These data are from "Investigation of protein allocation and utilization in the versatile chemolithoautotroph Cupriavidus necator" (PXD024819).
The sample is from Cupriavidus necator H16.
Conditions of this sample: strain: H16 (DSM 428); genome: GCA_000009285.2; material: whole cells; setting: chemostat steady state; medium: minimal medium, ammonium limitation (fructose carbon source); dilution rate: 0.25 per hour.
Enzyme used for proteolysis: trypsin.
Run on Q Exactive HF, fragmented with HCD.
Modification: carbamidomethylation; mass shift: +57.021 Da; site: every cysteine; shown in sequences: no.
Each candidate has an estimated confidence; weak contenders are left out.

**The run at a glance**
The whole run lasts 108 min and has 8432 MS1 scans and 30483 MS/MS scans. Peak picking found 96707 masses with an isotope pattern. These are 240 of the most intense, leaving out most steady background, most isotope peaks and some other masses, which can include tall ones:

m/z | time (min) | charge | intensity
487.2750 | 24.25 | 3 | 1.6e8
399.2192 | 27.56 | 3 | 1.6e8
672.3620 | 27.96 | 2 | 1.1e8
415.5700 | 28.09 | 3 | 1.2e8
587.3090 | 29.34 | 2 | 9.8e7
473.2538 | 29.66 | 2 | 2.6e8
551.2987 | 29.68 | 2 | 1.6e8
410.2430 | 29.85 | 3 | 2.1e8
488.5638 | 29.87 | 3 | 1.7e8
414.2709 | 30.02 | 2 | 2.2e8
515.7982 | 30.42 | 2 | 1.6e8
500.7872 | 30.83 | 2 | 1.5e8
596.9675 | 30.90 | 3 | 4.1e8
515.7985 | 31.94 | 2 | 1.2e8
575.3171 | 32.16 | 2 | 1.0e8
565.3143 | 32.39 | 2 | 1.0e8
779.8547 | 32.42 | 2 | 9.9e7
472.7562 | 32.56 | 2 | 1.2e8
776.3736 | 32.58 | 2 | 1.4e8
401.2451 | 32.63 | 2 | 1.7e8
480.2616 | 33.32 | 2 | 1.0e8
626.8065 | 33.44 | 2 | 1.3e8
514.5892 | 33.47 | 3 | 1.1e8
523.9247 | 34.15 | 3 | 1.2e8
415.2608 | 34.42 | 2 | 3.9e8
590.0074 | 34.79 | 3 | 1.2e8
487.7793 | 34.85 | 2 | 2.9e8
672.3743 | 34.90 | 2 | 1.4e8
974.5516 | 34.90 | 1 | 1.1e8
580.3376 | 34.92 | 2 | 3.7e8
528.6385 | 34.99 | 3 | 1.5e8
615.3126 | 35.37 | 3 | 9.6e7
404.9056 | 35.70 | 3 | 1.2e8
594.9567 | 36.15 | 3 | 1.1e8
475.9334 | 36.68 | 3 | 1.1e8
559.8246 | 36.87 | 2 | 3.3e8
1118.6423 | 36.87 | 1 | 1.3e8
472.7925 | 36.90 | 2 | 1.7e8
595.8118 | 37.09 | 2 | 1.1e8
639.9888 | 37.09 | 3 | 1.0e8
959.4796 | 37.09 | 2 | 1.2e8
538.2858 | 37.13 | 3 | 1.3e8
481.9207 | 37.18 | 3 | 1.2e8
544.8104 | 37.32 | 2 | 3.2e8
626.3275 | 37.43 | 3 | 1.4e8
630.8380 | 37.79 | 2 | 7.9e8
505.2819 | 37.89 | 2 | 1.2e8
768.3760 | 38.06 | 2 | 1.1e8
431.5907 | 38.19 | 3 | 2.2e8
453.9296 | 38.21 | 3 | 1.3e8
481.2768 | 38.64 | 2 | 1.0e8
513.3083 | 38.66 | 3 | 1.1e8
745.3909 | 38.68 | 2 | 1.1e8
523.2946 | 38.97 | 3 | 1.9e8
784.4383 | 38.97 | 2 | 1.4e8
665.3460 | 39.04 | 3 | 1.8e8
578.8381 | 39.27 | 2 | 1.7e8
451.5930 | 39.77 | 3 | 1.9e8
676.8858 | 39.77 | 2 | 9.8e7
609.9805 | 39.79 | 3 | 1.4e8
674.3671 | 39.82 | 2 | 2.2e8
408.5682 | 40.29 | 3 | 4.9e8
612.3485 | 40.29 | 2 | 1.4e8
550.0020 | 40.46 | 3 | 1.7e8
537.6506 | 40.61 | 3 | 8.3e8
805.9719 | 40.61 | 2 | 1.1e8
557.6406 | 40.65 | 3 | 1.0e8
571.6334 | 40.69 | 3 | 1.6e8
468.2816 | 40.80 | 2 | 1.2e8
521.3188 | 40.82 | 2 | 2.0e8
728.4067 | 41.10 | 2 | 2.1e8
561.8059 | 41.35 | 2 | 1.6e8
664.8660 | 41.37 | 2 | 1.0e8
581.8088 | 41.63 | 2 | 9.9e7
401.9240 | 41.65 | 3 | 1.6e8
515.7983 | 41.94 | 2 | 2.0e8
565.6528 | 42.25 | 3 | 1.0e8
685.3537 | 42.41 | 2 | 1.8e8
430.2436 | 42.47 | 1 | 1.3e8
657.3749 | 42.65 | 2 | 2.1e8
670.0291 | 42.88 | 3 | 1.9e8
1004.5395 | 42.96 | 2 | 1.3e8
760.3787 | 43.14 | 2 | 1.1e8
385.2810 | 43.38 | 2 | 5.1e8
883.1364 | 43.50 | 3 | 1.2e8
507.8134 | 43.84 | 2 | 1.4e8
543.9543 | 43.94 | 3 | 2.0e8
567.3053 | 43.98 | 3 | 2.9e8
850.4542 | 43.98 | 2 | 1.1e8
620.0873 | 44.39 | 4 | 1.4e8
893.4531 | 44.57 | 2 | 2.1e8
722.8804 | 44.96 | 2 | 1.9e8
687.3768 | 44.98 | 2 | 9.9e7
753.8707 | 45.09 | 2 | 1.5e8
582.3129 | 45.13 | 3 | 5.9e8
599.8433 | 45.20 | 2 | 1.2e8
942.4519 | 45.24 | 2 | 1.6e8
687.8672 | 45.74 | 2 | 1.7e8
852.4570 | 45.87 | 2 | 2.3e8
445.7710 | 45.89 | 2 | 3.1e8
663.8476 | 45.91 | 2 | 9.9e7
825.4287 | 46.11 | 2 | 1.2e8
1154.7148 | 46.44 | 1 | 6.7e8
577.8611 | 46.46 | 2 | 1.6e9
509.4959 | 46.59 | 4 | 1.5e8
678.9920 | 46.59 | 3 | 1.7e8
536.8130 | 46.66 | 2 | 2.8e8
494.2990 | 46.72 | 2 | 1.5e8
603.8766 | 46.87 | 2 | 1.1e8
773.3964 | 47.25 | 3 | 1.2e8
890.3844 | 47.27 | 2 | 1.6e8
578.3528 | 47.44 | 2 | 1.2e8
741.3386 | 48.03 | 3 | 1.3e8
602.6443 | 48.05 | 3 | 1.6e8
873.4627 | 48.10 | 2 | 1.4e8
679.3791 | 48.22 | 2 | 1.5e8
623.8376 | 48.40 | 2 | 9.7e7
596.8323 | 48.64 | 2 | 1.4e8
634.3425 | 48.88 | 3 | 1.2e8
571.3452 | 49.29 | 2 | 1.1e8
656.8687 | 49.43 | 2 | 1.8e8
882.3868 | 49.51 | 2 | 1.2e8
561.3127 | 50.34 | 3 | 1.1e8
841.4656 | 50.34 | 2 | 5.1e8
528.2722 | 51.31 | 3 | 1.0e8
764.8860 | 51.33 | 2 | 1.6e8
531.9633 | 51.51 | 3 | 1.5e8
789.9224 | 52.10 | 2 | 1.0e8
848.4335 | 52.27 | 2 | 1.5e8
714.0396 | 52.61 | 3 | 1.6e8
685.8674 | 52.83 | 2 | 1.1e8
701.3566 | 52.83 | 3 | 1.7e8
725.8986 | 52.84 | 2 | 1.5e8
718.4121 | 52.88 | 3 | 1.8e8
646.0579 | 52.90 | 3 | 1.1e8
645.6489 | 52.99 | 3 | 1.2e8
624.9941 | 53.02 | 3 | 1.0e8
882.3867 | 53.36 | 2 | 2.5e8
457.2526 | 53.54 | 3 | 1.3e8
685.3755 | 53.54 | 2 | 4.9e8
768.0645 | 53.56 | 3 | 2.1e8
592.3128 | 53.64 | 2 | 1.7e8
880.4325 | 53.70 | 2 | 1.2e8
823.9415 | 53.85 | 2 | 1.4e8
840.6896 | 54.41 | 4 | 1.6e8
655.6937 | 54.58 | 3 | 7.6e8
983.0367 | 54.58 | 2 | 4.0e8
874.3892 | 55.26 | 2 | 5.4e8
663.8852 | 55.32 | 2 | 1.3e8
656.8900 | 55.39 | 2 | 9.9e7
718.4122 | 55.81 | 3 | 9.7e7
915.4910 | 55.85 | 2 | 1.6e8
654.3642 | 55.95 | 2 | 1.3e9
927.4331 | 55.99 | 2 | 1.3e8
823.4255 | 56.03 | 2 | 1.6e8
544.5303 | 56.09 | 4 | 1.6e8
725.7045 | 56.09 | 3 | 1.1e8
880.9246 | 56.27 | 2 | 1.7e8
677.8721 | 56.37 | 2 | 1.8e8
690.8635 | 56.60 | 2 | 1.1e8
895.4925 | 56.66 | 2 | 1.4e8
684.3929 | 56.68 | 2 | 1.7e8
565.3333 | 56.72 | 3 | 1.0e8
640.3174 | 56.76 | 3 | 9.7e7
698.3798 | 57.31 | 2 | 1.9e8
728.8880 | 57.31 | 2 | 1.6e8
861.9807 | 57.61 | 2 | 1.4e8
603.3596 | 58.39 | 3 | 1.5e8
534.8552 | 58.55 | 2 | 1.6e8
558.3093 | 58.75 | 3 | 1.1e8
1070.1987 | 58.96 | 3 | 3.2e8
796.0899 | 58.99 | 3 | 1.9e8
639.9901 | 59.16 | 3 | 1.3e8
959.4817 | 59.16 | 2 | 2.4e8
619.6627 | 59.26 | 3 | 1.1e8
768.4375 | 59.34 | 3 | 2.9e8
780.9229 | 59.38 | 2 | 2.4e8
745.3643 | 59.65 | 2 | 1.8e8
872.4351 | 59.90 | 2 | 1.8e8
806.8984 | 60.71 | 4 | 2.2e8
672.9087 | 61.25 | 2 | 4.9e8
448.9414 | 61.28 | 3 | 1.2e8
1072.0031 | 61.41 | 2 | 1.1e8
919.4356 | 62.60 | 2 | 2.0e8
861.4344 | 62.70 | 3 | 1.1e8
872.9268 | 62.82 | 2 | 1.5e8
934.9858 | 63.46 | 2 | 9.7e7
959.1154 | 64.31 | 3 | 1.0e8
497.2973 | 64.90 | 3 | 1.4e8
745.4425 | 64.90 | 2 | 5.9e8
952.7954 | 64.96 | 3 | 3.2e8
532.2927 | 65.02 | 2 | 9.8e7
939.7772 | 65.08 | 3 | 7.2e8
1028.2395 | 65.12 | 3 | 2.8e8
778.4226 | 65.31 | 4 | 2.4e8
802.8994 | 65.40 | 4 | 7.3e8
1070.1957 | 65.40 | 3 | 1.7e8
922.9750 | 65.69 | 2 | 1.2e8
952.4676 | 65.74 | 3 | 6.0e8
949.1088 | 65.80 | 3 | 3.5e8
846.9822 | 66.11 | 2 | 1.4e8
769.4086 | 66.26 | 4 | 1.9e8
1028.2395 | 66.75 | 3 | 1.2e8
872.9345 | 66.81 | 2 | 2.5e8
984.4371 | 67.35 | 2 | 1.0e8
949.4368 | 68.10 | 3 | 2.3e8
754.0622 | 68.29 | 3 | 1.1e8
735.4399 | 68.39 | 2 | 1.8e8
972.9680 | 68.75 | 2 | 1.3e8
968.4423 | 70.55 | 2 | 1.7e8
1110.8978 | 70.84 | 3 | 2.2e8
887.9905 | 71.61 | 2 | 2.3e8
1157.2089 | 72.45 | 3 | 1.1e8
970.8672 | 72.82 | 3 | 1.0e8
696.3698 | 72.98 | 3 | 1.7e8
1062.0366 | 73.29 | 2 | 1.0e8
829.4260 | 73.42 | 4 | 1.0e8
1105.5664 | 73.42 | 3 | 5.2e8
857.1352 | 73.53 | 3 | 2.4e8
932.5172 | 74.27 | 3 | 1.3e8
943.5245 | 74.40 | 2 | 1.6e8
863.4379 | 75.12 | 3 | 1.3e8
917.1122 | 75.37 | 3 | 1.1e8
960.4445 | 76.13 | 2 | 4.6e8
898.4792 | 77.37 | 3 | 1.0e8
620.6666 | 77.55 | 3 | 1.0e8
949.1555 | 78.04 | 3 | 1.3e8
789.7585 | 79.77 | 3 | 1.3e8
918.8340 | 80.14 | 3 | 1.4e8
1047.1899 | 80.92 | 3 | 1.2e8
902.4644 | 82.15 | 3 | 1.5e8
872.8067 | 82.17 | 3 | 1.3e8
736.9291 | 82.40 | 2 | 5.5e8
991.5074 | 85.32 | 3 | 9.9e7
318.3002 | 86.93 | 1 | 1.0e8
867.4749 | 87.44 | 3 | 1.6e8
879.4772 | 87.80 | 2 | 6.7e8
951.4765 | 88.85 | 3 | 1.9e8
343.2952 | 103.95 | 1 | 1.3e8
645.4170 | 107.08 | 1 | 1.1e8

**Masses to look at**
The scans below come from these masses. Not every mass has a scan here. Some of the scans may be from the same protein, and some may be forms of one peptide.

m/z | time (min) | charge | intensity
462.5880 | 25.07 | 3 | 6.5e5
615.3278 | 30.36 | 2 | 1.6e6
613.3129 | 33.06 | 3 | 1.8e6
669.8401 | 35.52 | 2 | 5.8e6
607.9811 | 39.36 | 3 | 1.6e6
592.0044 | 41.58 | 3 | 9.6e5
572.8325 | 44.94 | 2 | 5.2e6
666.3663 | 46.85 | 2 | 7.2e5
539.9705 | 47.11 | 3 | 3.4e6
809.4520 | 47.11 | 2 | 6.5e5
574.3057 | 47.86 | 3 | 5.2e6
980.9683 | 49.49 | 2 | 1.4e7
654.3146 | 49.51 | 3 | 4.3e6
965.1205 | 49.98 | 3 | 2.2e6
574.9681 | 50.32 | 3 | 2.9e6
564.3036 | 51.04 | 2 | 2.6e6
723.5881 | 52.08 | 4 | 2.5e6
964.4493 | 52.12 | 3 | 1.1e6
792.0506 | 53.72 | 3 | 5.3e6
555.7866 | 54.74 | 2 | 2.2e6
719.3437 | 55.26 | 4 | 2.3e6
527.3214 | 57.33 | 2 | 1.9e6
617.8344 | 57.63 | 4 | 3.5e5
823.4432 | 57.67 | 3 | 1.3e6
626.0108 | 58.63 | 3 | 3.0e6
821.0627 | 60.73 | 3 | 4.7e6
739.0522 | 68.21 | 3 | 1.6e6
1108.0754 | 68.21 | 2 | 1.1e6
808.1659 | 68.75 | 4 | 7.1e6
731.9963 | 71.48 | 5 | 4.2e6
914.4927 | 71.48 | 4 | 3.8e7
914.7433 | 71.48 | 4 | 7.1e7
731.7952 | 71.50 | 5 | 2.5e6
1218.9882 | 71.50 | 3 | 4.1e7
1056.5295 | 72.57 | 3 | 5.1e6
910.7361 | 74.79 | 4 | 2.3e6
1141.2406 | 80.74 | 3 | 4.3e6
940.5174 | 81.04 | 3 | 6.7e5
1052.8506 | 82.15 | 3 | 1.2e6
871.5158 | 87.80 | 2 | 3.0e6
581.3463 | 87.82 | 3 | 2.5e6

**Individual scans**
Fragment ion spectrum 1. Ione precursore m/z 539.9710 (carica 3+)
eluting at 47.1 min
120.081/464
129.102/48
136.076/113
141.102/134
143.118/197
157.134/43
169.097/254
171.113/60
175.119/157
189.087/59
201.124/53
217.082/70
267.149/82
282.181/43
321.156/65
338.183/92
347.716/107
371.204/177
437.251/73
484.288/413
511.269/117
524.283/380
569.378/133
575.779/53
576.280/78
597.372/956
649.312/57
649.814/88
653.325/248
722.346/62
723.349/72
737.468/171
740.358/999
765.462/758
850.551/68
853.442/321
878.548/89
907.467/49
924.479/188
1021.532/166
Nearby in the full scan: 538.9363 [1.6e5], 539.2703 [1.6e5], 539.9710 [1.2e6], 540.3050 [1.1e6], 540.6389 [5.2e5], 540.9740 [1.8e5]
Fragment assignments:
b2-NH3++: 120.081
imm(Y): 136.076
int PA-CO: 141.102
int PA: 169.097
y1+: 175.119
int SE-CO: 189.087
int IS: 201.124
int SE: 217.082
int LPA: 282.181
y2-NH3+: 321.156
y2+: 338.183
b6++: 347.716
b3+: 371.204
y3+: 437.251
b4+: 484.288
y9++: 511.269
y4+: 524.283
a5+: 569.378
b5+: 597.372
y5+: 653.325
y6-H2O+: 722.346
a7+: 737.468
y6+: 740.358
b7+: 765.462
a8+: 850.551
y7+: 853.442
b8+: 878.548
y8+: 924.479
y9+: 1021.532
Call: RVDLLPAISESVYR, probability 99%
From: Protein HflC (hflC1, Q0K970)

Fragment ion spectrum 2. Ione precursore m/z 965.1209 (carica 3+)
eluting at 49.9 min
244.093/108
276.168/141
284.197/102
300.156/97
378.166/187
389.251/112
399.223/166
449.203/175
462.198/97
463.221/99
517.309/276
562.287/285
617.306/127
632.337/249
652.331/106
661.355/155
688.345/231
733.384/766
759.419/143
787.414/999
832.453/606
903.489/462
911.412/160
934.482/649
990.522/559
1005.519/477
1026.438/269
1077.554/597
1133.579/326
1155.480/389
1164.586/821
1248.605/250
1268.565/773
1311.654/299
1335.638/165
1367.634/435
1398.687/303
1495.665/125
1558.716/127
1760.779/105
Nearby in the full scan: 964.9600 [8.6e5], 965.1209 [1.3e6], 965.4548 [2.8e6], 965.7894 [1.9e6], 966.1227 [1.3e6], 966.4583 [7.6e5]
Fragment assignments:
int QD: 244.093
y2+: 276.168
b5-H2O++: 300.156
y3+: 389.251
int FAQD: 462.198
y4+: 517.309
b5+: 617.306
y5+: 632.337
b6+: 688.345
y6+: 733.384
a7+: 759.419
b7+: 787.414
y7+: 832.453
y8+: 903.489
b8+: 934.482
y9+: 990.522
b9+: 1005.519
y10+: 1077.554
b10+: 1133.579
y11+: 1164.586
b11+: 1248.605
y12+: 1311.654
b12+: 1335.638
y13+: 1398.687
b13+: 1495.665
y14+: 1558.716
y16+: 1760.779
Call: RLEMSAVFAQDSCSFSSSAVTDQLTR, probability 99%
From: Uncharacterized protein (H16_A1392, Q0KBU3)
Probable second peptide in the scan: VYDALVLEDSGDASFAEK (2+, m/z 964.96): b3+ 378.166, b4+ 449.203, b5+ 562.287, y6+ 652.331, b6+ 661.355, y9+ 911.412, y10+ 1026.438, y11+ 1155.480, y12+ 1268.565, y13+ 1367.634

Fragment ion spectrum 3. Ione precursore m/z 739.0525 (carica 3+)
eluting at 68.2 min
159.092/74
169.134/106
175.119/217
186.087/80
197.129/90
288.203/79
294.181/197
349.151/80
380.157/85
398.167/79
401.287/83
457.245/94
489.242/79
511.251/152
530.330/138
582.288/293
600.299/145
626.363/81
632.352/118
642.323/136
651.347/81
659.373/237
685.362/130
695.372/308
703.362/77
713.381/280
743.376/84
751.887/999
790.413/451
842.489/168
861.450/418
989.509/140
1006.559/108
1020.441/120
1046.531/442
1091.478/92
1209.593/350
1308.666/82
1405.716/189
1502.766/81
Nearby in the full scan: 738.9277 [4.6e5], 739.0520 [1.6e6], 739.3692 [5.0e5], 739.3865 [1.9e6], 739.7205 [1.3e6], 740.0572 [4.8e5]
Fragment assignments:
int PV-CO: 169.134
y1+: 175.119
int GQ: 186.087
int PV: 197.129
y2+: 288.203
int PPV: 294.181
int YGQ: 349.151
b5-H2O+: 398.167
y3+: 401.287
int PPVY: 457.245
b6-H2O+: 511.251
y4+: 530.330
b7-H2O+: 582.288
b7+: 600.299
int PPVYGQ: 642.323
y5+: 659.373
b8-H2O+: 695.372
y12++: 703.362
b8+: 713.381
y13-NH3++: 743.376
y13++: 751.887
y6+: 790.413
y7+: 861.450
y8+: 989.509
b11+: 1006.559
y9+: 1046.531
y10+: 1209.593
y11+: 1308.666
y12+: 1405.716
y13+: 1502.766
Call: EAGTGLALPPVYGQAMEELLR, probability 99%
From: Uncharacterized protein (H16_A1392, Q0KBU3)

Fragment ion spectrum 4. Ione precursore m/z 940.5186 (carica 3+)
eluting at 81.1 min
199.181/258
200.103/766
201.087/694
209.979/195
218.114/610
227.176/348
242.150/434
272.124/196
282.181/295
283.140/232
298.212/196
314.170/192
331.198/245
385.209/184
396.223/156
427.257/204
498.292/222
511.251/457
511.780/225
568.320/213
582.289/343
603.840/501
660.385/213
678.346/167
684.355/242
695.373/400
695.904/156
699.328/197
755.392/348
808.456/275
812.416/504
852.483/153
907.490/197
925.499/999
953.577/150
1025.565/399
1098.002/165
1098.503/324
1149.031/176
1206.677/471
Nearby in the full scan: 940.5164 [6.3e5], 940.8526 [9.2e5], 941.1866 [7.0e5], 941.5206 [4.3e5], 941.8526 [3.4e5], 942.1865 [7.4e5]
Fragment assignments:
a2+: 199.181
y2-H2O+: 200.103
y2-NH3+: 201.087
y2+: 218.114
b2+: 227.176
int LQ: 242.150
int AEA: 272.124
int PLA: 282.181
int PAN: 283.140
b3+: 298.212
y3-NH3+: 314.170
y3+: 331.198
int IAEA: 385.209
int PANL: 396.223
b4+: 427.257
b5+: 498.292
int PANLD: 511.251
int PANLDA: 582.289
b7+: 684.355
b8+: 755.392
b9+: 812.416
b10-H2O+: 907.490
b10+: 925.499
y10+: 1025.565
b13+: 1206.677
Call: LIAEAGEAGLPLAIATTTTPANLDALLQA, probability 70% or LIAEAGEAGIPLAIATTTTPANLDALLQA, probability 15%
The I/L forms fit the peaks equally well.
From: Protein CbbY, plasmid (cbbYP, Q04541)

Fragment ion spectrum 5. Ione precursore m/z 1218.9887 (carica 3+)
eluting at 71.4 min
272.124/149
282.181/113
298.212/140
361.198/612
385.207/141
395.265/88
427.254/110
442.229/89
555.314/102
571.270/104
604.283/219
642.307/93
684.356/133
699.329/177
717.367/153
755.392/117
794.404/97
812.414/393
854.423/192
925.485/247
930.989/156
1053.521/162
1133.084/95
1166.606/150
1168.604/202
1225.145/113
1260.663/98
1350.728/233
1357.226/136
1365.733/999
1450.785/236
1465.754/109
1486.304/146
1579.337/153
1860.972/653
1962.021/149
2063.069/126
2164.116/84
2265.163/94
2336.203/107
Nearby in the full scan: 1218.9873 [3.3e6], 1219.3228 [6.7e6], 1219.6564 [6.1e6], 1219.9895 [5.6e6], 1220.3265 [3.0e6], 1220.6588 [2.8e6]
Fragment assignments:
int AEA: 272.124
int PLA: 282.181
b3+: 298.212
y2+: 361.198
int IAEA: 385.207
int LPLA: 395.265
b4+: 427.254
b6+: 555.314
y5+: 604.283
b7+: 684.356
y6+: 717.367
b8+: 755.392
b9-H2O+: 794.404
b9+: 812.414
y7+: 854.423
y17++: 930.989
y9+: 1053.521
y21++: 1133.084
y10+: 1166.606
y22++: 1168.604
y23++: 1225.145
y24++: 1260.663
y12+: 1350.728
y26-NH3++: 1357.226
y26++: 1365.733
y28++: 1450.785
y13+: 1465.754
y29++: 1486.304
y31++: 1579.337
y17+: 1860.972
y18+: 1962.021
y19+: 2063.069
y20+: 2164.116
y21+: 2265.163
y22+: 2336.203
Call: LIAEAGEAGLPLAIATTTTPANLDALLQAHLGADWR, probability 99%
From: Protein CbbY, plasmid (cbbYP, Q04541)

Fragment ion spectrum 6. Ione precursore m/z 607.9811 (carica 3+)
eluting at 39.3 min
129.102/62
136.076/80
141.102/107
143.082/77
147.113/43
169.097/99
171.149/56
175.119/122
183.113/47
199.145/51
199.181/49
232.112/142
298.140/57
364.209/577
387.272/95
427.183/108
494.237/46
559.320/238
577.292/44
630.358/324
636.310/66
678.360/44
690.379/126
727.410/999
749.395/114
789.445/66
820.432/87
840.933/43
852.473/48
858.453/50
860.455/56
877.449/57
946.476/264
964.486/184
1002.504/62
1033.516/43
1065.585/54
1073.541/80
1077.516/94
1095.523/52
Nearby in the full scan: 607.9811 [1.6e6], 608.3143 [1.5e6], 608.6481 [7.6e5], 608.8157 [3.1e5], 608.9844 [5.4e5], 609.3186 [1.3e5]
Fragment assignments:
int PA-CO: 141.102
b2+: 143.082
int PA: 169.097
y1+: 175.119
y7++: 364.209
y3+: 387.272
int LDQH: 494.237
y5+: 559.320
y6+: 630.358
b6+: 636.310
y7+: 727.410
b7+: 749.395
b8+: 820.432
y8+: 858.453
b9+: 877.449
b10-H2O+: 946.476
b10+: 964.486
y10+: 1002.504
y11+: 1073.541
b11-H2O+: 1077.516
b11+: 1095.523
Call: AALDQHLAGSMPAGDLVR, probability 99%
From: Uncharacterized protein (H16_A1392, Q0KBU3)

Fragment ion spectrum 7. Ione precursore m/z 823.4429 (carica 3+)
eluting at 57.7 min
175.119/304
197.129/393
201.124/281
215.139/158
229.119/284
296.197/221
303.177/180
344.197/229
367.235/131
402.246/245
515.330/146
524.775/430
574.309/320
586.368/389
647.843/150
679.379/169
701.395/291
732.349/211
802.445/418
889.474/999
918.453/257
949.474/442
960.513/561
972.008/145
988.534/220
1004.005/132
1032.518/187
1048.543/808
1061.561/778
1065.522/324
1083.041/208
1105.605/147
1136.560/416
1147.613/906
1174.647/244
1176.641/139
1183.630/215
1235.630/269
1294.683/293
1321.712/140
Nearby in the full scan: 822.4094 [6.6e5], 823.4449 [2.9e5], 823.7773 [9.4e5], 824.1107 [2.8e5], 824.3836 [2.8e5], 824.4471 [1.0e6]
Fragment assignments:
y1+: 175.119
int LT-H2O: 197.129
int VE-CO: 201.124
int LT: 215.139
int VE: 229.119
y2+: 303.177
y3+: 402.246
y4+: 515.330
b10++: 524.775
b11++: 574.309
y5+: 586.368
b12++: 647.843
y6+: 701.395
y7+: 802.445
y8+: 889.474
b9+: 949.474
y9+: 960.513
b10+: 1048.543
y10+: 1061.561
b11+: 1147.613
y11+: 1174.647
b12+: 1294.683
y12+: 1321.712
Call: ALAAEHQVEVVFLTASTDALVQR, probability 99%
From: Nucleotide-binding protein H16_A0381 (H16_A0381, Q0KEP0)

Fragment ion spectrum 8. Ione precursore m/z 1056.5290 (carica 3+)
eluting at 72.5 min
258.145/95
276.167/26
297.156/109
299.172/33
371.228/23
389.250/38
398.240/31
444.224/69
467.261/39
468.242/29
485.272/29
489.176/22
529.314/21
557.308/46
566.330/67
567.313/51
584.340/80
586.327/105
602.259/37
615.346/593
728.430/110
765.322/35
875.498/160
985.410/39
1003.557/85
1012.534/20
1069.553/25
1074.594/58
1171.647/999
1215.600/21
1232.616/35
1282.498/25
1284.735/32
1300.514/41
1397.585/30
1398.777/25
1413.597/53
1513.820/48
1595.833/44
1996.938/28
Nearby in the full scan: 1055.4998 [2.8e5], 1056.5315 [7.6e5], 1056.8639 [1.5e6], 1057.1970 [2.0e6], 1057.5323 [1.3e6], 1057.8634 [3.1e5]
Fragment assignments:
b3+: 258.145
y2+: 276.167
int PAQ: 297.156
y5-H2O++: 299.172
b4+: 371.228
y3+: 389.250
int VALN: 398.240
int PAQF: 444.224
b5-H2O+: 467.261
b5-NH3+: 468.242
b5+: 485.272
int CVDN: 489.176
int PAQFI: 557.308
b6-H2O+: 566.330
b6-NH3+: 567.313
b6+: 584.340
y10++: 586.327
y5+: 615.346
y6+: 728.430
y7+: 875.498
y8+: 1003.557
b10+: 1012.534
b11+: 1069.553
y9+: 1074.594
y10+: 1171.647
b12+: 1232.616
y11+: 1284.735
y12+: 1398.777
y14-NH3+: 1595.833
b18+: 1996.938
Call: SVALNVLEDAGYYCVDNLPAQFIPELTR, probability 99%
From: Nucleotide-binding protein H16_A0381 (H16_A0381, Q0KEP0)

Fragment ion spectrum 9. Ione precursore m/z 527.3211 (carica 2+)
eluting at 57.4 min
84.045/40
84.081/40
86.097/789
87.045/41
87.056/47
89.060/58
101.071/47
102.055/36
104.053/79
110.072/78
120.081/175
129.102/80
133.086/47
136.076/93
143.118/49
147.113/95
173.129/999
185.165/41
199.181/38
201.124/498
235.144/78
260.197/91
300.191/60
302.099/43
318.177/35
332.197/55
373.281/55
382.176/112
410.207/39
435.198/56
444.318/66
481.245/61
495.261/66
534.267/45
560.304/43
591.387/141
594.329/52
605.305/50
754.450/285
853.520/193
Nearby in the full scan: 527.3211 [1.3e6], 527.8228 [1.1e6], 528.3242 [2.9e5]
Fragment assignments:
imm(K-NH3): 84.081
imm(L/I): 86.097
imm(F): 120.081
y1-H2O+: 129.102
imm(Y): 136.076
y1+: 147.113
a2+: 173.129
b2+: 201.124
y2+: 260.197
b3+: 300.191
int FAL: 332.197
y3+: 373.281
int YFA: 382.176
int VYF: 410.207
y4+: 444.318
int VYFA: 481.245
int YFAL: 495.261
y5+: 591.387
y6+: 754.450
y7+: 853.520
Call: SLVYFALLK, probability 99%
From: Cystathionine beta-lyase (metC, Q0KBN9)

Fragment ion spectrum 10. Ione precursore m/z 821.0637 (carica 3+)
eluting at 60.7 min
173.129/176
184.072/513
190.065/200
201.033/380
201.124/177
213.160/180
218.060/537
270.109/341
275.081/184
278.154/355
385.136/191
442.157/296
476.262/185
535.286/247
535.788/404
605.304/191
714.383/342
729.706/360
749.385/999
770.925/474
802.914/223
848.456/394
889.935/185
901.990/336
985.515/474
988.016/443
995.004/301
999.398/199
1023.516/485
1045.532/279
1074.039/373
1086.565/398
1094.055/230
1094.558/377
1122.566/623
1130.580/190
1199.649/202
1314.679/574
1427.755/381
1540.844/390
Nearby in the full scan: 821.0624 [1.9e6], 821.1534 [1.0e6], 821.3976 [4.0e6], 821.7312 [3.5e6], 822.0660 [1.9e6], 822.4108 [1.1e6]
Fragment assignments: no assignments
Call: no peptide assigned

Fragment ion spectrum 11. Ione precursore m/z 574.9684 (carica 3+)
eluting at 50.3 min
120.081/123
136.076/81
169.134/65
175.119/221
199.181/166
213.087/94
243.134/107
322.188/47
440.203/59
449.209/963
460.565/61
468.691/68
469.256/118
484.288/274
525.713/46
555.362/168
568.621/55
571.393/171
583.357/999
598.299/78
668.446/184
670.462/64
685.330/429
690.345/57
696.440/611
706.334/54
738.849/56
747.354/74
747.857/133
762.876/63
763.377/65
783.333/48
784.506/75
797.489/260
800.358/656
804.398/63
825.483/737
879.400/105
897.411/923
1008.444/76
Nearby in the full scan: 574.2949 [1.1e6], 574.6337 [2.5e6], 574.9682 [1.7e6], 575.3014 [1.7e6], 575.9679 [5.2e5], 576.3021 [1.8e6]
Fragment assignments:
imm(F): 120.081
y1+: 175.119
int PN(+0.98): 213.087
int LE: 243.134
y2+: 322.188
y7-H2O++: 440.203
y7++: 449.209
y3+: 469.256
b4+: 484.288
a5+: 555.362
b5+: 583.357
y4+: 598.299
a6+: 668.446
y5+: 685.330
b6+: 696.440
y6-NH3+: 783.333
a7+: 797.489
y6+: 800.358
b7+: 825.483
y7-H2O+: 879.400
y7+: 897.411
y8-H2O+: 1008.444
Call: RDVLVLEPN(+0.98)SEFFR via the M+1 peak, probability 90%
From: Protein HflC (hflC1, Q0K970)

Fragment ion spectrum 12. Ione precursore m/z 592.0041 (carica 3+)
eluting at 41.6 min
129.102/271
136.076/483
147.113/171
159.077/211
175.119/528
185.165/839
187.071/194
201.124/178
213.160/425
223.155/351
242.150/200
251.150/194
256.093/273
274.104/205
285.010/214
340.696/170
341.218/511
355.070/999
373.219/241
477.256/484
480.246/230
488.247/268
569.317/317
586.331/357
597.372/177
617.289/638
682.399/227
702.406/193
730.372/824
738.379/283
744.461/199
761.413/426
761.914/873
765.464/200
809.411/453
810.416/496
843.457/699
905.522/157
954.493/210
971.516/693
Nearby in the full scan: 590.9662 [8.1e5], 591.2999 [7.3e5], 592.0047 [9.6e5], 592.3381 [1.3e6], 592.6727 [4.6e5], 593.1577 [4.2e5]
Against scan 1, this peptide measures about 156.10 Da heavier. The peaks in common include scan 1's b5+, b7+ and y1+.
Fragment assignments:
imm(Y): 136.076
y1+: 175.119
y5++: 340.696
y3-NH3+: 477.256
precursor-NH3+++: 586.331
b5+: 597.372
y12++: 702.406
b7+: 765.464
Call: RVDLLPAISESVYRR, probability 90%
From: Protein HflC (hflC1, Q0K970)

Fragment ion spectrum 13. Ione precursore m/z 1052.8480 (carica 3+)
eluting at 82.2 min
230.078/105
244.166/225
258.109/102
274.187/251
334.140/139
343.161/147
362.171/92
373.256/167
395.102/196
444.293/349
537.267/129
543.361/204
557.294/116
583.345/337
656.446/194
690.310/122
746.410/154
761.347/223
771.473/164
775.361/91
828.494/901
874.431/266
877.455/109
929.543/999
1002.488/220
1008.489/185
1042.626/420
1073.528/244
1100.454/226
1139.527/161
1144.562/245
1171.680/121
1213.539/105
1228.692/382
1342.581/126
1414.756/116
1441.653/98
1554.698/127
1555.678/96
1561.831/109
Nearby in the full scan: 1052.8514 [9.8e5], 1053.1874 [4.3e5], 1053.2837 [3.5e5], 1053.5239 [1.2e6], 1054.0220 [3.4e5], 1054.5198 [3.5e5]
Fragment assignments: no assignments
Call: no reliable match

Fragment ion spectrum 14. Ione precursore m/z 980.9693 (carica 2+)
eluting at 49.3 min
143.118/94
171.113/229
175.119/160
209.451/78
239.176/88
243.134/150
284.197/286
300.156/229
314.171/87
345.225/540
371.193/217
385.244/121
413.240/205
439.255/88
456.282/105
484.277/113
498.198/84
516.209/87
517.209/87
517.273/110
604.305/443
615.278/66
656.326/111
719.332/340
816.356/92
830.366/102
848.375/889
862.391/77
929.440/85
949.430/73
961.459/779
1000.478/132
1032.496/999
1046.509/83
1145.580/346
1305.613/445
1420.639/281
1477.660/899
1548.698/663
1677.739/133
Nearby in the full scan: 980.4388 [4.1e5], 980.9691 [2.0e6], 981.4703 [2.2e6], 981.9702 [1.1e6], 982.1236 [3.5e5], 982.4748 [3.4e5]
Fragment assignments:
a2+: 143.118
b2+: 171.113
y1+: 175.119
int LE: 243.134
b3+: 284.197
int GLE: 300.156
int LEA: 314.171
y3+: 345.225
int GLEA: 371.193
a4+: 385.244
b4+: 413.240
a5+: 456.282
b5+: 484.277
y5+: 517.273
y6+: 604.305
b7+: 656.326
y7+: 719.332
b8+: 816.356
y8-H2O+: 830.366
y8+: 848.375
b9+: 929.440
y9+: 961.459
b10+: 1000.478
y10+: 1032.496
y11+: 1145.580
y12+: 1305.613
y13+: 1420.639
y14+: 1477.660
y15+: 1548.698
y16+: 1677.739
Call: LGLEAGDCLAIEDSGN(+0.98)GLR, probability 98%
From: Protein CbbY, plasmid (cbbYP, Q04541)

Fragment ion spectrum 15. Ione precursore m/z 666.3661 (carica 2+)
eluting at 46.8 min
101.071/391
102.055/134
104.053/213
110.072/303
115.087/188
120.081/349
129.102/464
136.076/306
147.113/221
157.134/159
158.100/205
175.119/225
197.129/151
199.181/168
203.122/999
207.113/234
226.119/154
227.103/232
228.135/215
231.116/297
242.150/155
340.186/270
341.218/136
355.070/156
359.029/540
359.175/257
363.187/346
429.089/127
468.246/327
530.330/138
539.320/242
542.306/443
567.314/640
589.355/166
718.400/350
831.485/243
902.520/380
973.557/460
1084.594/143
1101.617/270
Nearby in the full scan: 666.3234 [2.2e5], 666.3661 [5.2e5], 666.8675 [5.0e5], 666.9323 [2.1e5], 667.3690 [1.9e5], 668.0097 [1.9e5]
Fragment assignments:
imm(Q): 101.071
imm(E): 102.055
imm(M): 104.053
y1-H2O+: 129.102
y1+: 147.113
a2+: 203.122
int VQ: 228.135
b2+: 231.116
b3+: 359.175
y3+: 363.187
y10-H2O++: 542.306
y5+: 589.355
y6+: 718.400
y7+: 831.485
y8+: 902.520
y9+: 973.557
y10-NH3+: 1084.594
y10+: 1101.617
Call: MVQAAIELISEK, probability 99%
From: Transcriptional regulator, TetR/AcrR-family (H16_B2154, Q0JZ88)

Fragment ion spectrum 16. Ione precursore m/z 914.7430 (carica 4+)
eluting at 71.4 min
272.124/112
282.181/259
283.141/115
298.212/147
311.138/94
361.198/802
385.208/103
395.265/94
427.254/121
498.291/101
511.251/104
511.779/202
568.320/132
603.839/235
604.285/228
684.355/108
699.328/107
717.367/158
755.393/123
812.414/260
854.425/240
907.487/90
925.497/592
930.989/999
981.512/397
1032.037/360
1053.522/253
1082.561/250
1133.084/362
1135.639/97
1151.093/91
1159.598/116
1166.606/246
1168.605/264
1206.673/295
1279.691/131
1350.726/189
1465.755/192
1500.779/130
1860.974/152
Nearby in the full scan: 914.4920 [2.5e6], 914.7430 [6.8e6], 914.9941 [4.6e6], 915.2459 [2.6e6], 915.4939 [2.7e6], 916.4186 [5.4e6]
Fragment assignments:
int AEA: 272.124
int PLA: 282.181
int PAN: 283.141
b3+: 298.212
y2+: 361.198
int IAEA: 385.208
int LPLA: 395.265
b4+: 427.254
b5+: 498.291
int PANLD: 511.251
y5+: 604.285
b7+: 684.355
y6+: 717.367
b8+: 755.393
b9+: 812.414
y7+: 854.425
b10-H2O+: 907.487
b10+: 925.497
y17++: 930.989
y18++: 981.512
y19++: 1032.037
y9+: 1053.522
y20++: 1082.561
y21++: 1133.084
b12+: 1135.639
y22-H2O++: 1159.598
y10+: 1166.606
y22++: 1168.605
b13+: 1206.673
y11+: 1279.691
y12+: 1350.726
y13+: 1465.755
y17+: 1860.974
Call: LIAEAGEAGLPLAIATTTTPANLDALLQAHLGADWR via the M+1 peak, probability 99%
From: Protein CbbY, plasmid (cbbYP, Q04541)

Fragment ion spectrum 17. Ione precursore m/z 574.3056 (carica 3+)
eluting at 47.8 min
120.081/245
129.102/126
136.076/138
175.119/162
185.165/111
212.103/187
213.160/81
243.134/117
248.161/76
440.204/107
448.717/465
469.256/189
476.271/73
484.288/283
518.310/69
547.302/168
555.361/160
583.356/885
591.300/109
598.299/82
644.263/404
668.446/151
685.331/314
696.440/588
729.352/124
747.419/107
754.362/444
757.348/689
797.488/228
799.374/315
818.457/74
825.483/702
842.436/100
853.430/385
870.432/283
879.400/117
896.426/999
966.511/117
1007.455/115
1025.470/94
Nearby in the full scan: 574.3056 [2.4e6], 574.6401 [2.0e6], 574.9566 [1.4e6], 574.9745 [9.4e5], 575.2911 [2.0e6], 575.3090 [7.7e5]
Fragment assignments:
imm(F): 120.081
y1+: 175.119
int VL-CO: 185.165
int PN: 212.103
int VL: 213.160
int LE: 243.134
y7-NH3++: 440.204
y7++: 448.717
y3+: 469.256
b4+: 484.288
a5+: 555.361
b5+: 583.356
y4+: 598.299
a6+: 668.446
y5+: 685.331
b6+: 696.440
a7+: 797.488
y6+: 799.374
b7+: 825.483
y7-NH3+: 879.400
y7+: 896.426
y8-H2O+: 1007.455
y8+: 1025.470
Call: RDVLVLEPNSEFFR, probability 99%
From: Protein HflC (hflC1, Q0K970)
Probable second peptide in the scan: DRGEDALIVYDDLTK (3+, m/z 574.96): y2+ 248.161, y4+ 476.271, y5+ 591.300, b6+ 644.263, y6+ 754.362, b7+ 757.348, y7+ 853.430, b8+ 870.432, y8+ 966.511

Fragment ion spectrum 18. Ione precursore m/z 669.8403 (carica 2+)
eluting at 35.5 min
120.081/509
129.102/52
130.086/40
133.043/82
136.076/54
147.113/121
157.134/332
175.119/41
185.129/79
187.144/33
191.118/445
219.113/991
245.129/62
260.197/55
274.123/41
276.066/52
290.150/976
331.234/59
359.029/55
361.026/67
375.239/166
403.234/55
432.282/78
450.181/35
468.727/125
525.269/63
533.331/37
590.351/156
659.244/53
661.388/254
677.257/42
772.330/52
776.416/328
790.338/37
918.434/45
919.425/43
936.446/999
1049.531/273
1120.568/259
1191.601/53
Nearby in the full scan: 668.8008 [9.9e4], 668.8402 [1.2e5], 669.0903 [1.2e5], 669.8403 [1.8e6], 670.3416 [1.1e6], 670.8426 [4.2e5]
Fragment assignments:
imm(F): 120.081
y1-H2O+: 129.102
y1-NH3+: 130.086
imm(C(cam)): 133.043
y1+: 147.113
int AI-CO: 157.134
int AI: 185.129
a2+: 191.118
b2+: 219.113
y2+: 260.197
int IC: 274.123
int CD: 276.066
b3+: 290.150
y3+: 331.234
a4+: 375.239
b4+: 403.234
y4+: 432.282
y9++: 468.727
y10++: 525.269
y5+: 533.331
y6+: 590.351
y7+: 661.388
y8+: 776.416
y9-H2O+: 918.434
y9-NH3+: 919.425
y9+: 936.446
y10+: 1049.531
y11+: 1120.568
y12+: 1191.601
Call: FAAICDAGTTAIK, probability 99%
From: Protein CbbY, plasmid (cbbYP, Q04541)

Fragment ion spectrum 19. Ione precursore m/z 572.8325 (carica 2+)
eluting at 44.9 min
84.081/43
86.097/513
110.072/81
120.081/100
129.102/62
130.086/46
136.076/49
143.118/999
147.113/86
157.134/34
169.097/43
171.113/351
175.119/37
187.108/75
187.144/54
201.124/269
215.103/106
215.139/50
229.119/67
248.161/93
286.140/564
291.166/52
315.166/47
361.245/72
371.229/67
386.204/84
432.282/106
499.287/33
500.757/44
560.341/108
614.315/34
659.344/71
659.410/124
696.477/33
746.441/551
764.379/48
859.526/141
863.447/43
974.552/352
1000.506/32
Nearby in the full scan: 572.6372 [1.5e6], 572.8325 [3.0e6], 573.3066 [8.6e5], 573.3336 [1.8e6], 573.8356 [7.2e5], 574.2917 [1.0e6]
Fragment assignments:
imm(K-NH3): 84.081
imm(L/I): 86.097
y1-H2O+: 129.102
y1-NH3+: 130.086
a2+: 143.118
y1+: 147.113
int SV-H2O: 169.097
b2+: 171.113
int SV: 187.108
int LT-CO: 187.144
int IS: 201.124
int LT: 215.139
int ID: 229.119
y2+: 248.161
b3+: 286.140
int SVQ: 315.166
y3+: 361.245
int SVQA: 386.204
y4+: 432.282
y5+: 560.341
y6+: 659.410
y7+: 746.441
y8+: 859.526
y9+: 974.552
Call: GIDISVQALTK, probability 99%
From: Cystathionine beta-lyase (metC, Q0KBN9)
Probable second peptide in the scan: VDAIFGLHVSSGIESGK (3+, m/z 572.64): b2+ 215.103, y3+ 291.166, y8+ 764.379, y9+ 863.447, y10+ 1000.506

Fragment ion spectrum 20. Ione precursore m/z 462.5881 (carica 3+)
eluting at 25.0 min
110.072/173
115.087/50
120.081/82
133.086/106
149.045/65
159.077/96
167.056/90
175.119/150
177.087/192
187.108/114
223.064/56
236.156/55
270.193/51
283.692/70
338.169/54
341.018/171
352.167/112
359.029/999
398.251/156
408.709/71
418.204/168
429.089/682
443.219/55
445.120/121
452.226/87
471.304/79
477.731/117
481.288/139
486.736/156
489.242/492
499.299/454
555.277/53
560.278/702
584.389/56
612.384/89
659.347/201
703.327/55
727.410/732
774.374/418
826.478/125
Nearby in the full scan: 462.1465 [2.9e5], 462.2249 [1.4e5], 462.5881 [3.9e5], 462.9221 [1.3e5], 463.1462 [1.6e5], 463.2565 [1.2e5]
Fragment assignments:
y1+: 175.119
b2+: 270.193
b3+: 398.251
y3+: 418.204
a4+: 471.304
b4-H2O+: 481.288
y4+: 489.242
b4+: 499.299
y5+: 560.278
a5+: 584.389
b5+: 612.384
y6+: 659.347
b6+: 727.410
y7+: 774.374
b7+: 826.478
Call: RLQTIDVAANER, probability 99%
From: Protein HflC (hflC1, Q0K970)

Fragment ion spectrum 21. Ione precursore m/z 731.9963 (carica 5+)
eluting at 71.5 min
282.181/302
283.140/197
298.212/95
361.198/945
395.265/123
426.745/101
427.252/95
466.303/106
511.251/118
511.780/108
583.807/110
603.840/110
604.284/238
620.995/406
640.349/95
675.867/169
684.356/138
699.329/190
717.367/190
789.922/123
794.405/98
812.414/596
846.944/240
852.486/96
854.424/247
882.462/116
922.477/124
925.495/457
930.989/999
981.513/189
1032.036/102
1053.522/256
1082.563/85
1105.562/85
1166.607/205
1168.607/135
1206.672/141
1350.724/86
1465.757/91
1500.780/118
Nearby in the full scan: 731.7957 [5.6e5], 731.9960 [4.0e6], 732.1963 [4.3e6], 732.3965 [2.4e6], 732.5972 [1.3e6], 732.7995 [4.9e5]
Fragment assignments:
int PLA: 282.181
int PAN: 283.140
b3+: 298.212
y2+: 361.198
int LPLA: 395.265
b4+: 427.252
int PLAIA: 466.303
int PANLD: 511.251
y10++: 583.807
y5+: 604.284
y17+++: 620.995
y11++: 640.349
y12++: 675.867
b7+: 684.356
y6+: 717.367
y14++: 789.922
b9-H2O+: 794.405
b9+: 812.414
y15++: 846.944
y7+: 854.424
y16++: 882.462
y17-NH3++: 922.477
b10+: 925.495
y17++: 930.989
y18++: 981.513
y19++: 1032.036
y9+: 1053.522
y20++: 1082.563
y10+: 1166.607
y22++: 1168.607
b13+: 1206.672
y12+: 1350.724
y13+: 1465.757
Call: LIAEAGEAGLPLAIATTTTPANLDALLQAHLGADWR via the M+1 peak, probability 99%
From: Protein CbbY, plasmid (cbbYP, Q04541)

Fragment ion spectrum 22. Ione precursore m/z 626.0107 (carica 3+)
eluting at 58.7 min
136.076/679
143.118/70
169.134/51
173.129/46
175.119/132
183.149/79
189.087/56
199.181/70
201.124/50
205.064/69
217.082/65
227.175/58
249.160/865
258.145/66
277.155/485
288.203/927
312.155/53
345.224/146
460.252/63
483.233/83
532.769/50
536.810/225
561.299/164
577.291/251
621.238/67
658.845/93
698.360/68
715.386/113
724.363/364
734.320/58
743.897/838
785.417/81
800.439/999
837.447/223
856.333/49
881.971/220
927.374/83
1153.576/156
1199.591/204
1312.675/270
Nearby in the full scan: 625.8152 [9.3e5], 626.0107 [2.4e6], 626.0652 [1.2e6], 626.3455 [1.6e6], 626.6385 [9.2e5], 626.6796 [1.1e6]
Fragment assignments:
imm(Y): 136.076
y1+: 175.119
int DT-CO: 189.087
int LI-CO: 199.181
int DT: 217.082
int LI: 227.175
a2+: 249.160
b2+: 277.155
y2+: 288.203
y9++: 536.810
y11++: 658.845
y12++: 715.386
y13++: 743.897
y14++: 800.439
y15++: 881.971
Call: LYIGLEDTRDLIADLR, probability 99%
From: Cystathionine beta-lyase (metC, Q0KBN9)
Probable second peptide in the scan: YEDYGVEAIIYTDIGR (3+, m/z 626.30): y3+ 345.224, y4+ 460.252, y5+ 561.299, y6+ 724.363, y7+ 837.447, b7+ 856.333, b8+ 927.374

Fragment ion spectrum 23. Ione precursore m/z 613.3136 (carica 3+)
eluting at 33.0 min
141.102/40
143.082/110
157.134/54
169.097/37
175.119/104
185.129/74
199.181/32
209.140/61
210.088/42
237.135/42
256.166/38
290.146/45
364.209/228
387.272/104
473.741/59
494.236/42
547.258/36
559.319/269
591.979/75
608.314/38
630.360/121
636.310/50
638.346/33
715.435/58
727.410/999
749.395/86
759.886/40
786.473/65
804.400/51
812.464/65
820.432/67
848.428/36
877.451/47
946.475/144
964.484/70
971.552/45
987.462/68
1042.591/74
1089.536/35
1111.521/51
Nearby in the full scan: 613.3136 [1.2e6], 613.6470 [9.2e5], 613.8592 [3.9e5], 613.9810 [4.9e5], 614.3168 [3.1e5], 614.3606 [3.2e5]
Relative to scan 6, this peptide measures about 16.00 Da heavier. Shared peaks include scan 6's b9+, b10+, y1+, y3+, y5+, y6+, y7+ and y7++. Moved by the same mass: scan 6's b11+ to 1111.521, y11+ to 1089.536.
Fragment assignments:
int PA-CO: 141.102
b2+: 143.082
int PA: 169.097
y1+: 175.119
b3+: 256.166
y7++: 364.209
y3+: 387.272
b10-H2O++: 473.741
int LDQH: 494.236
b11-H2O++: 547.258
y5+: 559.319
precursor-CH4SO+++: 591.979
a6+: 608.314
y6+: 630.360
b6+: 636.310
y7+: 727.410
b7+: 749.395
b8+: 820.432
y16++: 848.428
b9+: 877.451
b10-H2O+: 946.475
b10+: 964.484
y11+: 1089.536
b11+: 1111.521
Call: AALDQHLAGSM(+15.99)PAGDLVR, probability 99%
From: Uncharacterized protein (H16_A1392, Q0KBU3)
Probable second peptide in the scan: IAAGQAGVIAEVK (2+, m/z 613.86): b2+ 185.129, y7+ 715.435, y8+ 786.473, y10+ 971.552, y11+ 1042.591

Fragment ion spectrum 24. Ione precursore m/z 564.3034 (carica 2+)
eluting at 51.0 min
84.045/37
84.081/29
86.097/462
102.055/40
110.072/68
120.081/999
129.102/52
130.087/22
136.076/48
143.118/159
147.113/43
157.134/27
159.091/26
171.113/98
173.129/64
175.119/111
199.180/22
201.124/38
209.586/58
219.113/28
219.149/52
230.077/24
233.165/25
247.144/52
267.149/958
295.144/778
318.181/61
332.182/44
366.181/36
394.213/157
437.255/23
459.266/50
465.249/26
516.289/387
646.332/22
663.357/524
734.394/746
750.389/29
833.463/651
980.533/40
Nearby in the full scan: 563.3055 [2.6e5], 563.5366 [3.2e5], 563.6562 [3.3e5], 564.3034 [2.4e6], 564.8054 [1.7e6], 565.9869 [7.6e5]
Fragment assignments:
imm(L/I): 86.097
imm(F): 120.081
int VA-CO: 143.118
int VA: 171.113
y1+: 175.119
int AF: 219.113
int FV-CO: 219.149
int FV: 247.144
a2+: 267.149
b2+: 295.144
int FVA: 318.181
y6++: 332.182
b3+: 394.213
a4+: 437.255
y4+: 459.266
b4+: 465.249
y5+: 516.289
y6-NH3+: 646.332
y6+: 663.357
y7+: 734.394
y8+: 833.463
y9+: 980.533
Call: FFVAFGGNLR, probability 99%
From: Protein HflC (hflC1, Q0K970)

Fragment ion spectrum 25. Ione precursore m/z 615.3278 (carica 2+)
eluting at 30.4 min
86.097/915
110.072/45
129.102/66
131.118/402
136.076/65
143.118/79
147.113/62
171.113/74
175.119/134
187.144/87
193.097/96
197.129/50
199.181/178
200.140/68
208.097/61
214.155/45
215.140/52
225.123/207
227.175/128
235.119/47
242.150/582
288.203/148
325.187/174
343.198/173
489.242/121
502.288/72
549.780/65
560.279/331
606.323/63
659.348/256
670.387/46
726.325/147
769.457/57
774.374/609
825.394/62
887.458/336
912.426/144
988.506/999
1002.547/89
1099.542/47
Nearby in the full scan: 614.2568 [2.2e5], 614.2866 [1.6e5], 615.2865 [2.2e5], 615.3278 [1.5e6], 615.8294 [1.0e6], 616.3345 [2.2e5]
Compared with scan 20, this peptide measures about 156.10 Da lighter. Recurring here: scan 20's y1+, y4+, y5+, y6+ and y7+. Moved by the same mass: that scan's b3+ to 242.150 (b2+ here), b4+ to 343.198 (b3+ here).
Fragment assignments:
imm(L/I): 86.097
int VA-CO: 143.118
int VA: 171.113
y1+: 175.119
int TI-CO: 187.144
int TI-H2O: 197.129
a2+: 214.155
int TI: 215.140
b2-NH3+: 225.123
b2+: 242.150
b3-H2O+: 325.187
b3+: 343.198
y4+: 489.242
y10-H2O++: 549.780
y5+: 560.279
precursor-H2O++: 606.323
y6+: 659.348
y7+: 774.374
y8+: 887.458
y9+: 988.506
y10-NH3+: 1099.542
Call: LQTIDVAANER, probability 99%
From: Protein HflC (hflC1, Q0K970)

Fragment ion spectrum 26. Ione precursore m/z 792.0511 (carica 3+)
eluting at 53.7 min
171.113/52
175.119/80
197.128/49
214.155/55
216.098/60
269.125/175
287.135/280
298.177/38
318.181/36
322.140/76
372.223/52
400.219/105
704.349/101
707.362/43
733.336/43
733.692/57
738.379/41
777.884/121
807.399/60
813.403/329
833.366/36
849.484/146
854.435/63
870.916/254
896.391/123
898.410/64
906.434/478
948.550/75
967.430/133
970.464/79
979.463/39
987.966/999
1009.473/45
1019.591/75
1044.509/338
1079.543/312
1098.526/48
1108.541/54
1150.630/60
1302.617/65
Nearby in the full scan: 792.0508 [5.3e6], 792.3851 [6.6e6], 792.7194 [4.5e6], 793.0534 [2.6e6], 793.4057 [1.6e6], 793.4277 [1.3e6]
Fragment assignments:
y1+: 175.119
int SQ: 216.098
b3-H2O+: 269.125
b3+: 287.135
a4+: 372.223
b4+: 400.219
y11++: 704.349
y5+: 707.362
y12++: 777.884
y13++: 813.403
y6+: 854.435
y14++: 870.916
y15++: 906.434
y16++: 987.966
y17++: 1044.509
y8+: 1079.543
y18++: 1108.541
Call: ASQIYADAFGRDPQFAQFWR, probability 99%
From: Protein HflC (hflC1, Q0K970)
Probable second peptide in the scan: SAYLMAVGGAAYLVAK (2+, m/z 792.93): b3+ 322.140, y9+ 849.484, y10+ 948.550, y11+ 1019.591, y12+ 1150.630

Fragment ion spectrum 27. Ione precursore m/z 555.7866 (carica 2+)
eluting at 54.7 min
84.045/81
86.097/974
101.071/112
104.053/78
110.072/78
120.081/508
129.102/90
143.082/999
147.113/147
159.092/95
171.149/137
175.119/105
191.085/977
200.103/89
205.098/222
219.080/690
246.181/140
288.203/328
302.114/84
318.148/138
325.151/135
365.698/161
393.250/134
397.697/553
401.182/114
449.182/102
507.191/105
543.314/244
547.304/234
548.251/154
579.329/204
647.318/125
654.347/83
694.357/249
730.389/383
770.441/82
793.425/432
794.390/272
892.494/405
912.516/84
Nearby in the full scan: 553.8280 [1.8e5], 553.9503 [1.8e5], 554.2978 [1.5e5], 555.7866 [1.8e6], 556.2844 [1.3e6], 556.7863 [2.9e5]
Fragment assignments:
imm(M): 104.053
imm(F): 120.081
y1-H2O+: 129.102
y1+: 147.113
imm(W): 159.092
a2+: 191.085
b2+: 219.080
y2+: 246.181
int DW: 302.114
b3+: 318.148
y3+: 393.250
int VDW: 401.182
int DWF: 449.182
int VDWF: 548.251
y4+: 579.329
y5+: 694.357
y6+: 793.425
y7+: 892.494
Call: SMVVDWFVK, probability 99%
From: Protein HflC (hflC1, Q0K970)

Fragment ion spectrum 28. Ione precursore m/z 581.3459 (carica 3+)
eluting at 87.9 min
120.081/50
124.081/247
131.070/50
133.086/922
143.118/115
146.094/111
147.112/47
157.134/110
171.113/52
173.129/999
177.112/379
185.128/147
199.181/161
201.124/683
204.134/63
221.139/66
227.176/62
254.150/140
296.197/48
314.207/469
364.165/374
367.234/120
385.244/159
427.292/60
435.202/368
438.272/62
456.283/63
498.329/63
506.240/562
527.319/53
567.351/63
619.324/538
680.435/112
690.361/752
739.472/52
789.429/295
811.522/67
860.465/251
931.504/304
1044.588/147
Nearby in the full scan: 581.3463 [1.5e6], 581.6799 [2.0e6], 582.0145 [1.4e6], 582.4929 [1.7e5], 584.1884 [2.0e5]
Fragment assignments:
int AV-CO: 143.118
y1+: 147.112
int IA-CO: 157.134
int AV: 171.113
a2+: 173.129
int IA: 185.128
int LL-CO: 199.181
b2+: 201.124
y2+: 204.134
int LL: 227.176
b3-H2O+: 296.197
b3+: 314.207
y3+: 364.165
int LIAS: 385.244
b4+: 427.292
y4+: 435.202
b5+: 498.329
y5+: 506.240
b6-H2O+: 567.351
y6+: 619.324
b7-H2O+: 680.435
y7+: 690.361
y8+: 789.429
b8+: 811.522
y9+: 860.465
y10+: 931.504
y11+: 1044.588
Call: SLLIASLLAAVALAACGK, probability 99%
From: H.8-like outer-membrane lipoprotein (E6A55_06090, A0AAE6DGB0)

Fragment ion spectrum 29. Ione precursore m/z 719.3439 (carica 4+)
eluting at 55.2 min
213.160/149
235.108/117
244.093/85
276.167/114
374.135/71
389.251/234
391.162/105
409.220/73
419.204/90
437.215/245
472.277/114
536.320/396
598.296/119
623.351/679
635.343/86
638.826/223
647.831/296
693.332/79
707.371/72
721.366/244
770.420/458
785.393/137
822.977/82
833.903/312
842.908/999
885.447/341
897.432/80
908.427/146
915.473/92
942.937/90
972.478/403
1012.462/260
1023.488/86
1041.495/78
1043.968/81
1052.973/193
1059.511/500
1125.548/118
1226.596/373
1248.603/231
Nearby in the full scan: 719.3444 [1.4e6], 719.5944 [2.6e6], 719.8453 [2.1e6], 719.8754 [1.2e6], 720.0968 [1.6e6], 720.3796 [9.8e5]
Fragment assignments:
int FS: 235.108
int QD: 244.093
y2+: 276.167
y3+: 389.251
int FQD: 391.162
a4+: 409.220
b4-H2O+: 419.204
b4+: 437.215
y4+: 536.320
b10++: 598.296
y5+: 623.351
b11-H2O++: 638.826
b11++: 647.831
b12++: 721.366
y6+: 770.420
b13++: 785.393
b14-H2O++: 833.903
b14++: 842.908
y7+: 885.447
b15++: 908.427
b16-H2O++: 942.937
y8+: 972.478
y17-H2O++: 1023.488
y9-H2O+: 1041.495
b18-H2O++: 1043.968
b18++: 1052.973
y9+: 1059.511
Call: EGIHPNYREVVFQDMSSDFSFITR, probability 99%
From: Large ribosomal subunit protein bL31B (rpmE2, Q0K929)
Probable second peptide in the scan: IVTLDFDYPDLK (2+, m/z 719.88): b2+ 213.160, y4+ 472.277, y5+ 635.343, y7+ 897.432, y8+ 1012.462, y9+ 1125.548, y10+ 1226.596

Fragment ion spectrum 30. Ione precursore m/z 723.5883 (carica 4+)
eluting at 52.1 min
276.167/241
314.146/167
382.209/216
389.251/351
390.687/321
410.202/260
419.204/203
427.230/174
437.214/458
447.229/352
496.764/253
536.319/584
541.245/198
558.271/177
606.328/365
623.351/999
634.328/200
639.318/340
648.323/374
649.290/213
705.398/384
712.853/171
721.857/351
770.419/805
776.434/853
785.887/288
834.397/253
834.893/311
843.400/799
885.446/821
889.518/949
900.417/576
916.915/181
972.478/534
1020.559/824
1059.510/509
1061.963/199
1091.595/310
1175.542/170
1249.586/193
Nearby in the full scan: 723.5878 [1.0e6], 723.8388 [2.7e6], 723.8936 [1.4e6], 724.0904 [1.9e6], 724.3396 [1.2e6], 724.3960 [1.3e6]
Compared with scan 29, this peptide measures about 16.98 Da heavier. The peaks in common include scan 29's y2+, y3+, y4+, y5+, y6+, y7+, y8+ and y9+. Moved by the same mass, divided by the ion's charge: that scan's b15++ to 916.915.
Fragment assignments:
y2+: 276.167
y3+: 389.251
b4-H2O+: 419.204
b4+: 437.214
y4+: 536.319
y5-NH3+: 606.328
y5+: 623.351
b11-H2O++: 639.318
b11++: 648.323
b6+: 649.290
b12-H2O++: 712.853
b12++: 721.857
y6+: 770.419
b13++: 785.887
b14-H2O++: 834.397
b14-NH3++: 834.893
b14++: 843.400
y7+: 885.446
b15++: 916.915
y8+: 972.478
y9+: 1059.510
Call: EGIHPN(+0.98)YREVVFQDM(+15.99)SSDFSFITR, probability 95%
From: Large ribosomal subunit protein bL31B (rpmE2, Q0K929)

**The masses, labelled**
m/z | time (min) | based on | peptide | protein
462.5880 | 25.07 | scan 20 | RLQTIDVAANER | hflC1
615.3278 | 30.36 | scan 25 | LQTIDVAANER | hflC1
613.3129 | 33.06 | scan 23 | AALDQHLAGSM(+15.99)PAGDLVR | Uncharacterized protein (Q0KBU3)
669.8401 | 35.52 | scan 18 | FAAICDAGTTAIK | cbbYP
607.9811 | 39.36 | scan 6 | AALDQHLAGSMPAGDLVR | Uncharacterized protein (Q0KBU3)
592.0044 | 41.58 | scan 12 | RVDLLPAISESVYRR | hflC1
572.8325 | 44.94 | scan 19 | GIDISVQALTK | metC
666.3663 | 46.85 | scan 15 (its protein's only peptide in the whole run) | MVQAAIELISEK | Transcriptional regulator, TetR/AcrR-family (Q0JZ88) (rests on one peptide)
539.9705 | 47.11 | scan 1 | RVDLLPAISESVYR | hflC1
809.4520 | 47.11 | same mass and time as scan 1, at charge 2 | RVDLLPAISESVYR | hflC1
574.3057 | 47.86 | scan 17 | RDVLVLEPNSEFFR | hflC1
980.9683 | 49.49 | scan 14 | LGLEAGDCLAIEDSGN(+0.98)GLR | cbbYP
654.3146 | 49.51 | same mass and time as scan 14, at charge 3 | LGLEAGDCLAIEDSGN(+0.98)GLR | cbbYP
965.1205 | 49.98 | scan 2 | RLEMSAVFAQDSCSFSSSAVTDQLTR | Uncharacterized protein (Q0KBU3)
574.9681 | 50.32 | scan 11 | RDVLVLEPN(+0.98)SEFFR via the M+1 peak | hflC1
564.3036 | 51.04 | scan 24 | FFVAFGGNLR | hflC1
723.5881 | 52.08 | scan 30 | EGIHPN(+0.98)YREVVFQDM(+15.99)SSDFSFITR | rpmE2
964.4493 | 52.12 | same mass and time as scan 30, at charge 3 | EGIHPN(+0.98)YREVVFQDM(+15.99)SSDFSFITR | rpmE2
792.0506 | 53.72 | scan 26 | ASQIYADAFGRDPQFAQFWR | hflC1
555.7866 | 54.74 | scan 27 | SMVVDWFVK | hflC1
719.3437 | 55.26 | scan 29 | EGIHPNYREVVFQDMSSDFSFITR | rpmE2
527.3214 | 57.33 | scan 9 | SLVYFALLK | metC
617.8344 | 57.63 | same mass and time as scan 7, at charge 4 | ALAAEHQVEVVFLTASTDALVQR | H16_A0381
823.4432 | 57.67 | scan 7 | ALAAEHQVEVVFLTASTDALVQR | H16_A0381
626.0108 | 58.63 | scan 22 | LYIGLEDTRDLIADLR | metC
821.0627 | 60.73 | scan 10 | unknown | -
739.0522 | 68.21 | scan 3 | EAGTGLALPPVYGQAMEELLR | Uncharacterized protein (Q0KBU3)
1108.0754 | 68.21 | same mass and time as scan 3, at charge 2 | EAGTGLALPPVYGQAMEELLR | Uncharacterized protein (Q0KBU3)
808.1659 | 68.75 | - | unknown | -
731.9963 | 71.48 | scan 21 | LIAEAGEAGLPLAIATTTTPANLDALLQAHLGADWR via the M+1 peak | cbbYP
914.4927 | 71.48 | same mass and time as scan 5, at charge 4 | LIAEAGEAGLPLAIATTTTPANLDALLQAHLGADWR | cbbYP
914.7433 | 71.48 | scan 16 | LIAEAGEAGLPLAIATTTTPANLDALLQAHLGADWR via the M+1 peak | cbbYP
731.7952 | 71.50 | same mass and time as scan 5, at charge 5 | LIAEAGEAGLPLAIATTTTPANLDALLQAHLGADWR | cbbYP
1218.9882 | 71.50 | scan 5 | LIAEAGEAGLPLAIATTTTPANLDALLQAHLGADWR | cbbYP
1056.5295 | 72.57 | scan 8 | SVALNVLEDAGYYCVDNLPAQFIPELTR | H16_A0381
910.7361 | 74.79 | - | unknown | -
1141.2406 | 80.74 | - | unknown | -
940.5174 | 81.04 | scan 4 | LIAEAGEAGLPLAIATTTTPANLDALLQA (I or L uncertain) | cbbYP
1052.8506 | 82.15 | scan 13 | unknown | -
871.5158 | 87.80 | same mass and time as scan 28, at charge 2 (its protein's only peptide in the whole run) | SLLIASLLAAVALAACGK | H.8-like outer-membrane lipoprotein (A0AAE6DGB0) (rests on one peptide)
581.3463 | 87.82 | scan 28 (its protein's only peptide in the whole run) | SLLIASLLAAVALAACGK | H.8-like outer-membrane lipoprotein (A0AAE6DGB0) (rests on one peptide)

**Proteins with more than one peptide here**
- Scans 1, 11, 12, 17, 20, 24, 25, 26 and 27: 8 peptides of Protein HflC (hflC1, Q0K970). These scans cover residues 65-76, 84-92, 101-110, 170-184, 237-256 and 269-282 of its 302 residues.
- Scans 2, 3, 6 and 23: 3 peptides of Uncharacterized protein (H16_A1392, Q0KBU3). These scans cover residues 14-31 and 35-81 of its 89 residues.
- Scans 4, 5, 14, 16, 18 and 21: 4 peptides of Protein CbbY, plasmid (cbbYP, Q04541). These scans cover residues 104-139, 142-154 and 168-186 of its 254 residues.
- Scans 7 and 8: 2 peptides of Nucleotide-binding protein H16_A0381 (H16_A0381, Q0KEP0). These scans cover residues 15-42 and 73-95 of its 294 residues.
- Scans 9, 19 and 22: 3 peptides of Cystathionine beta-lyase (metC, Q0KBN9). These scans cover residues 100-108, 207-217 and 383-398 of its 407 residues.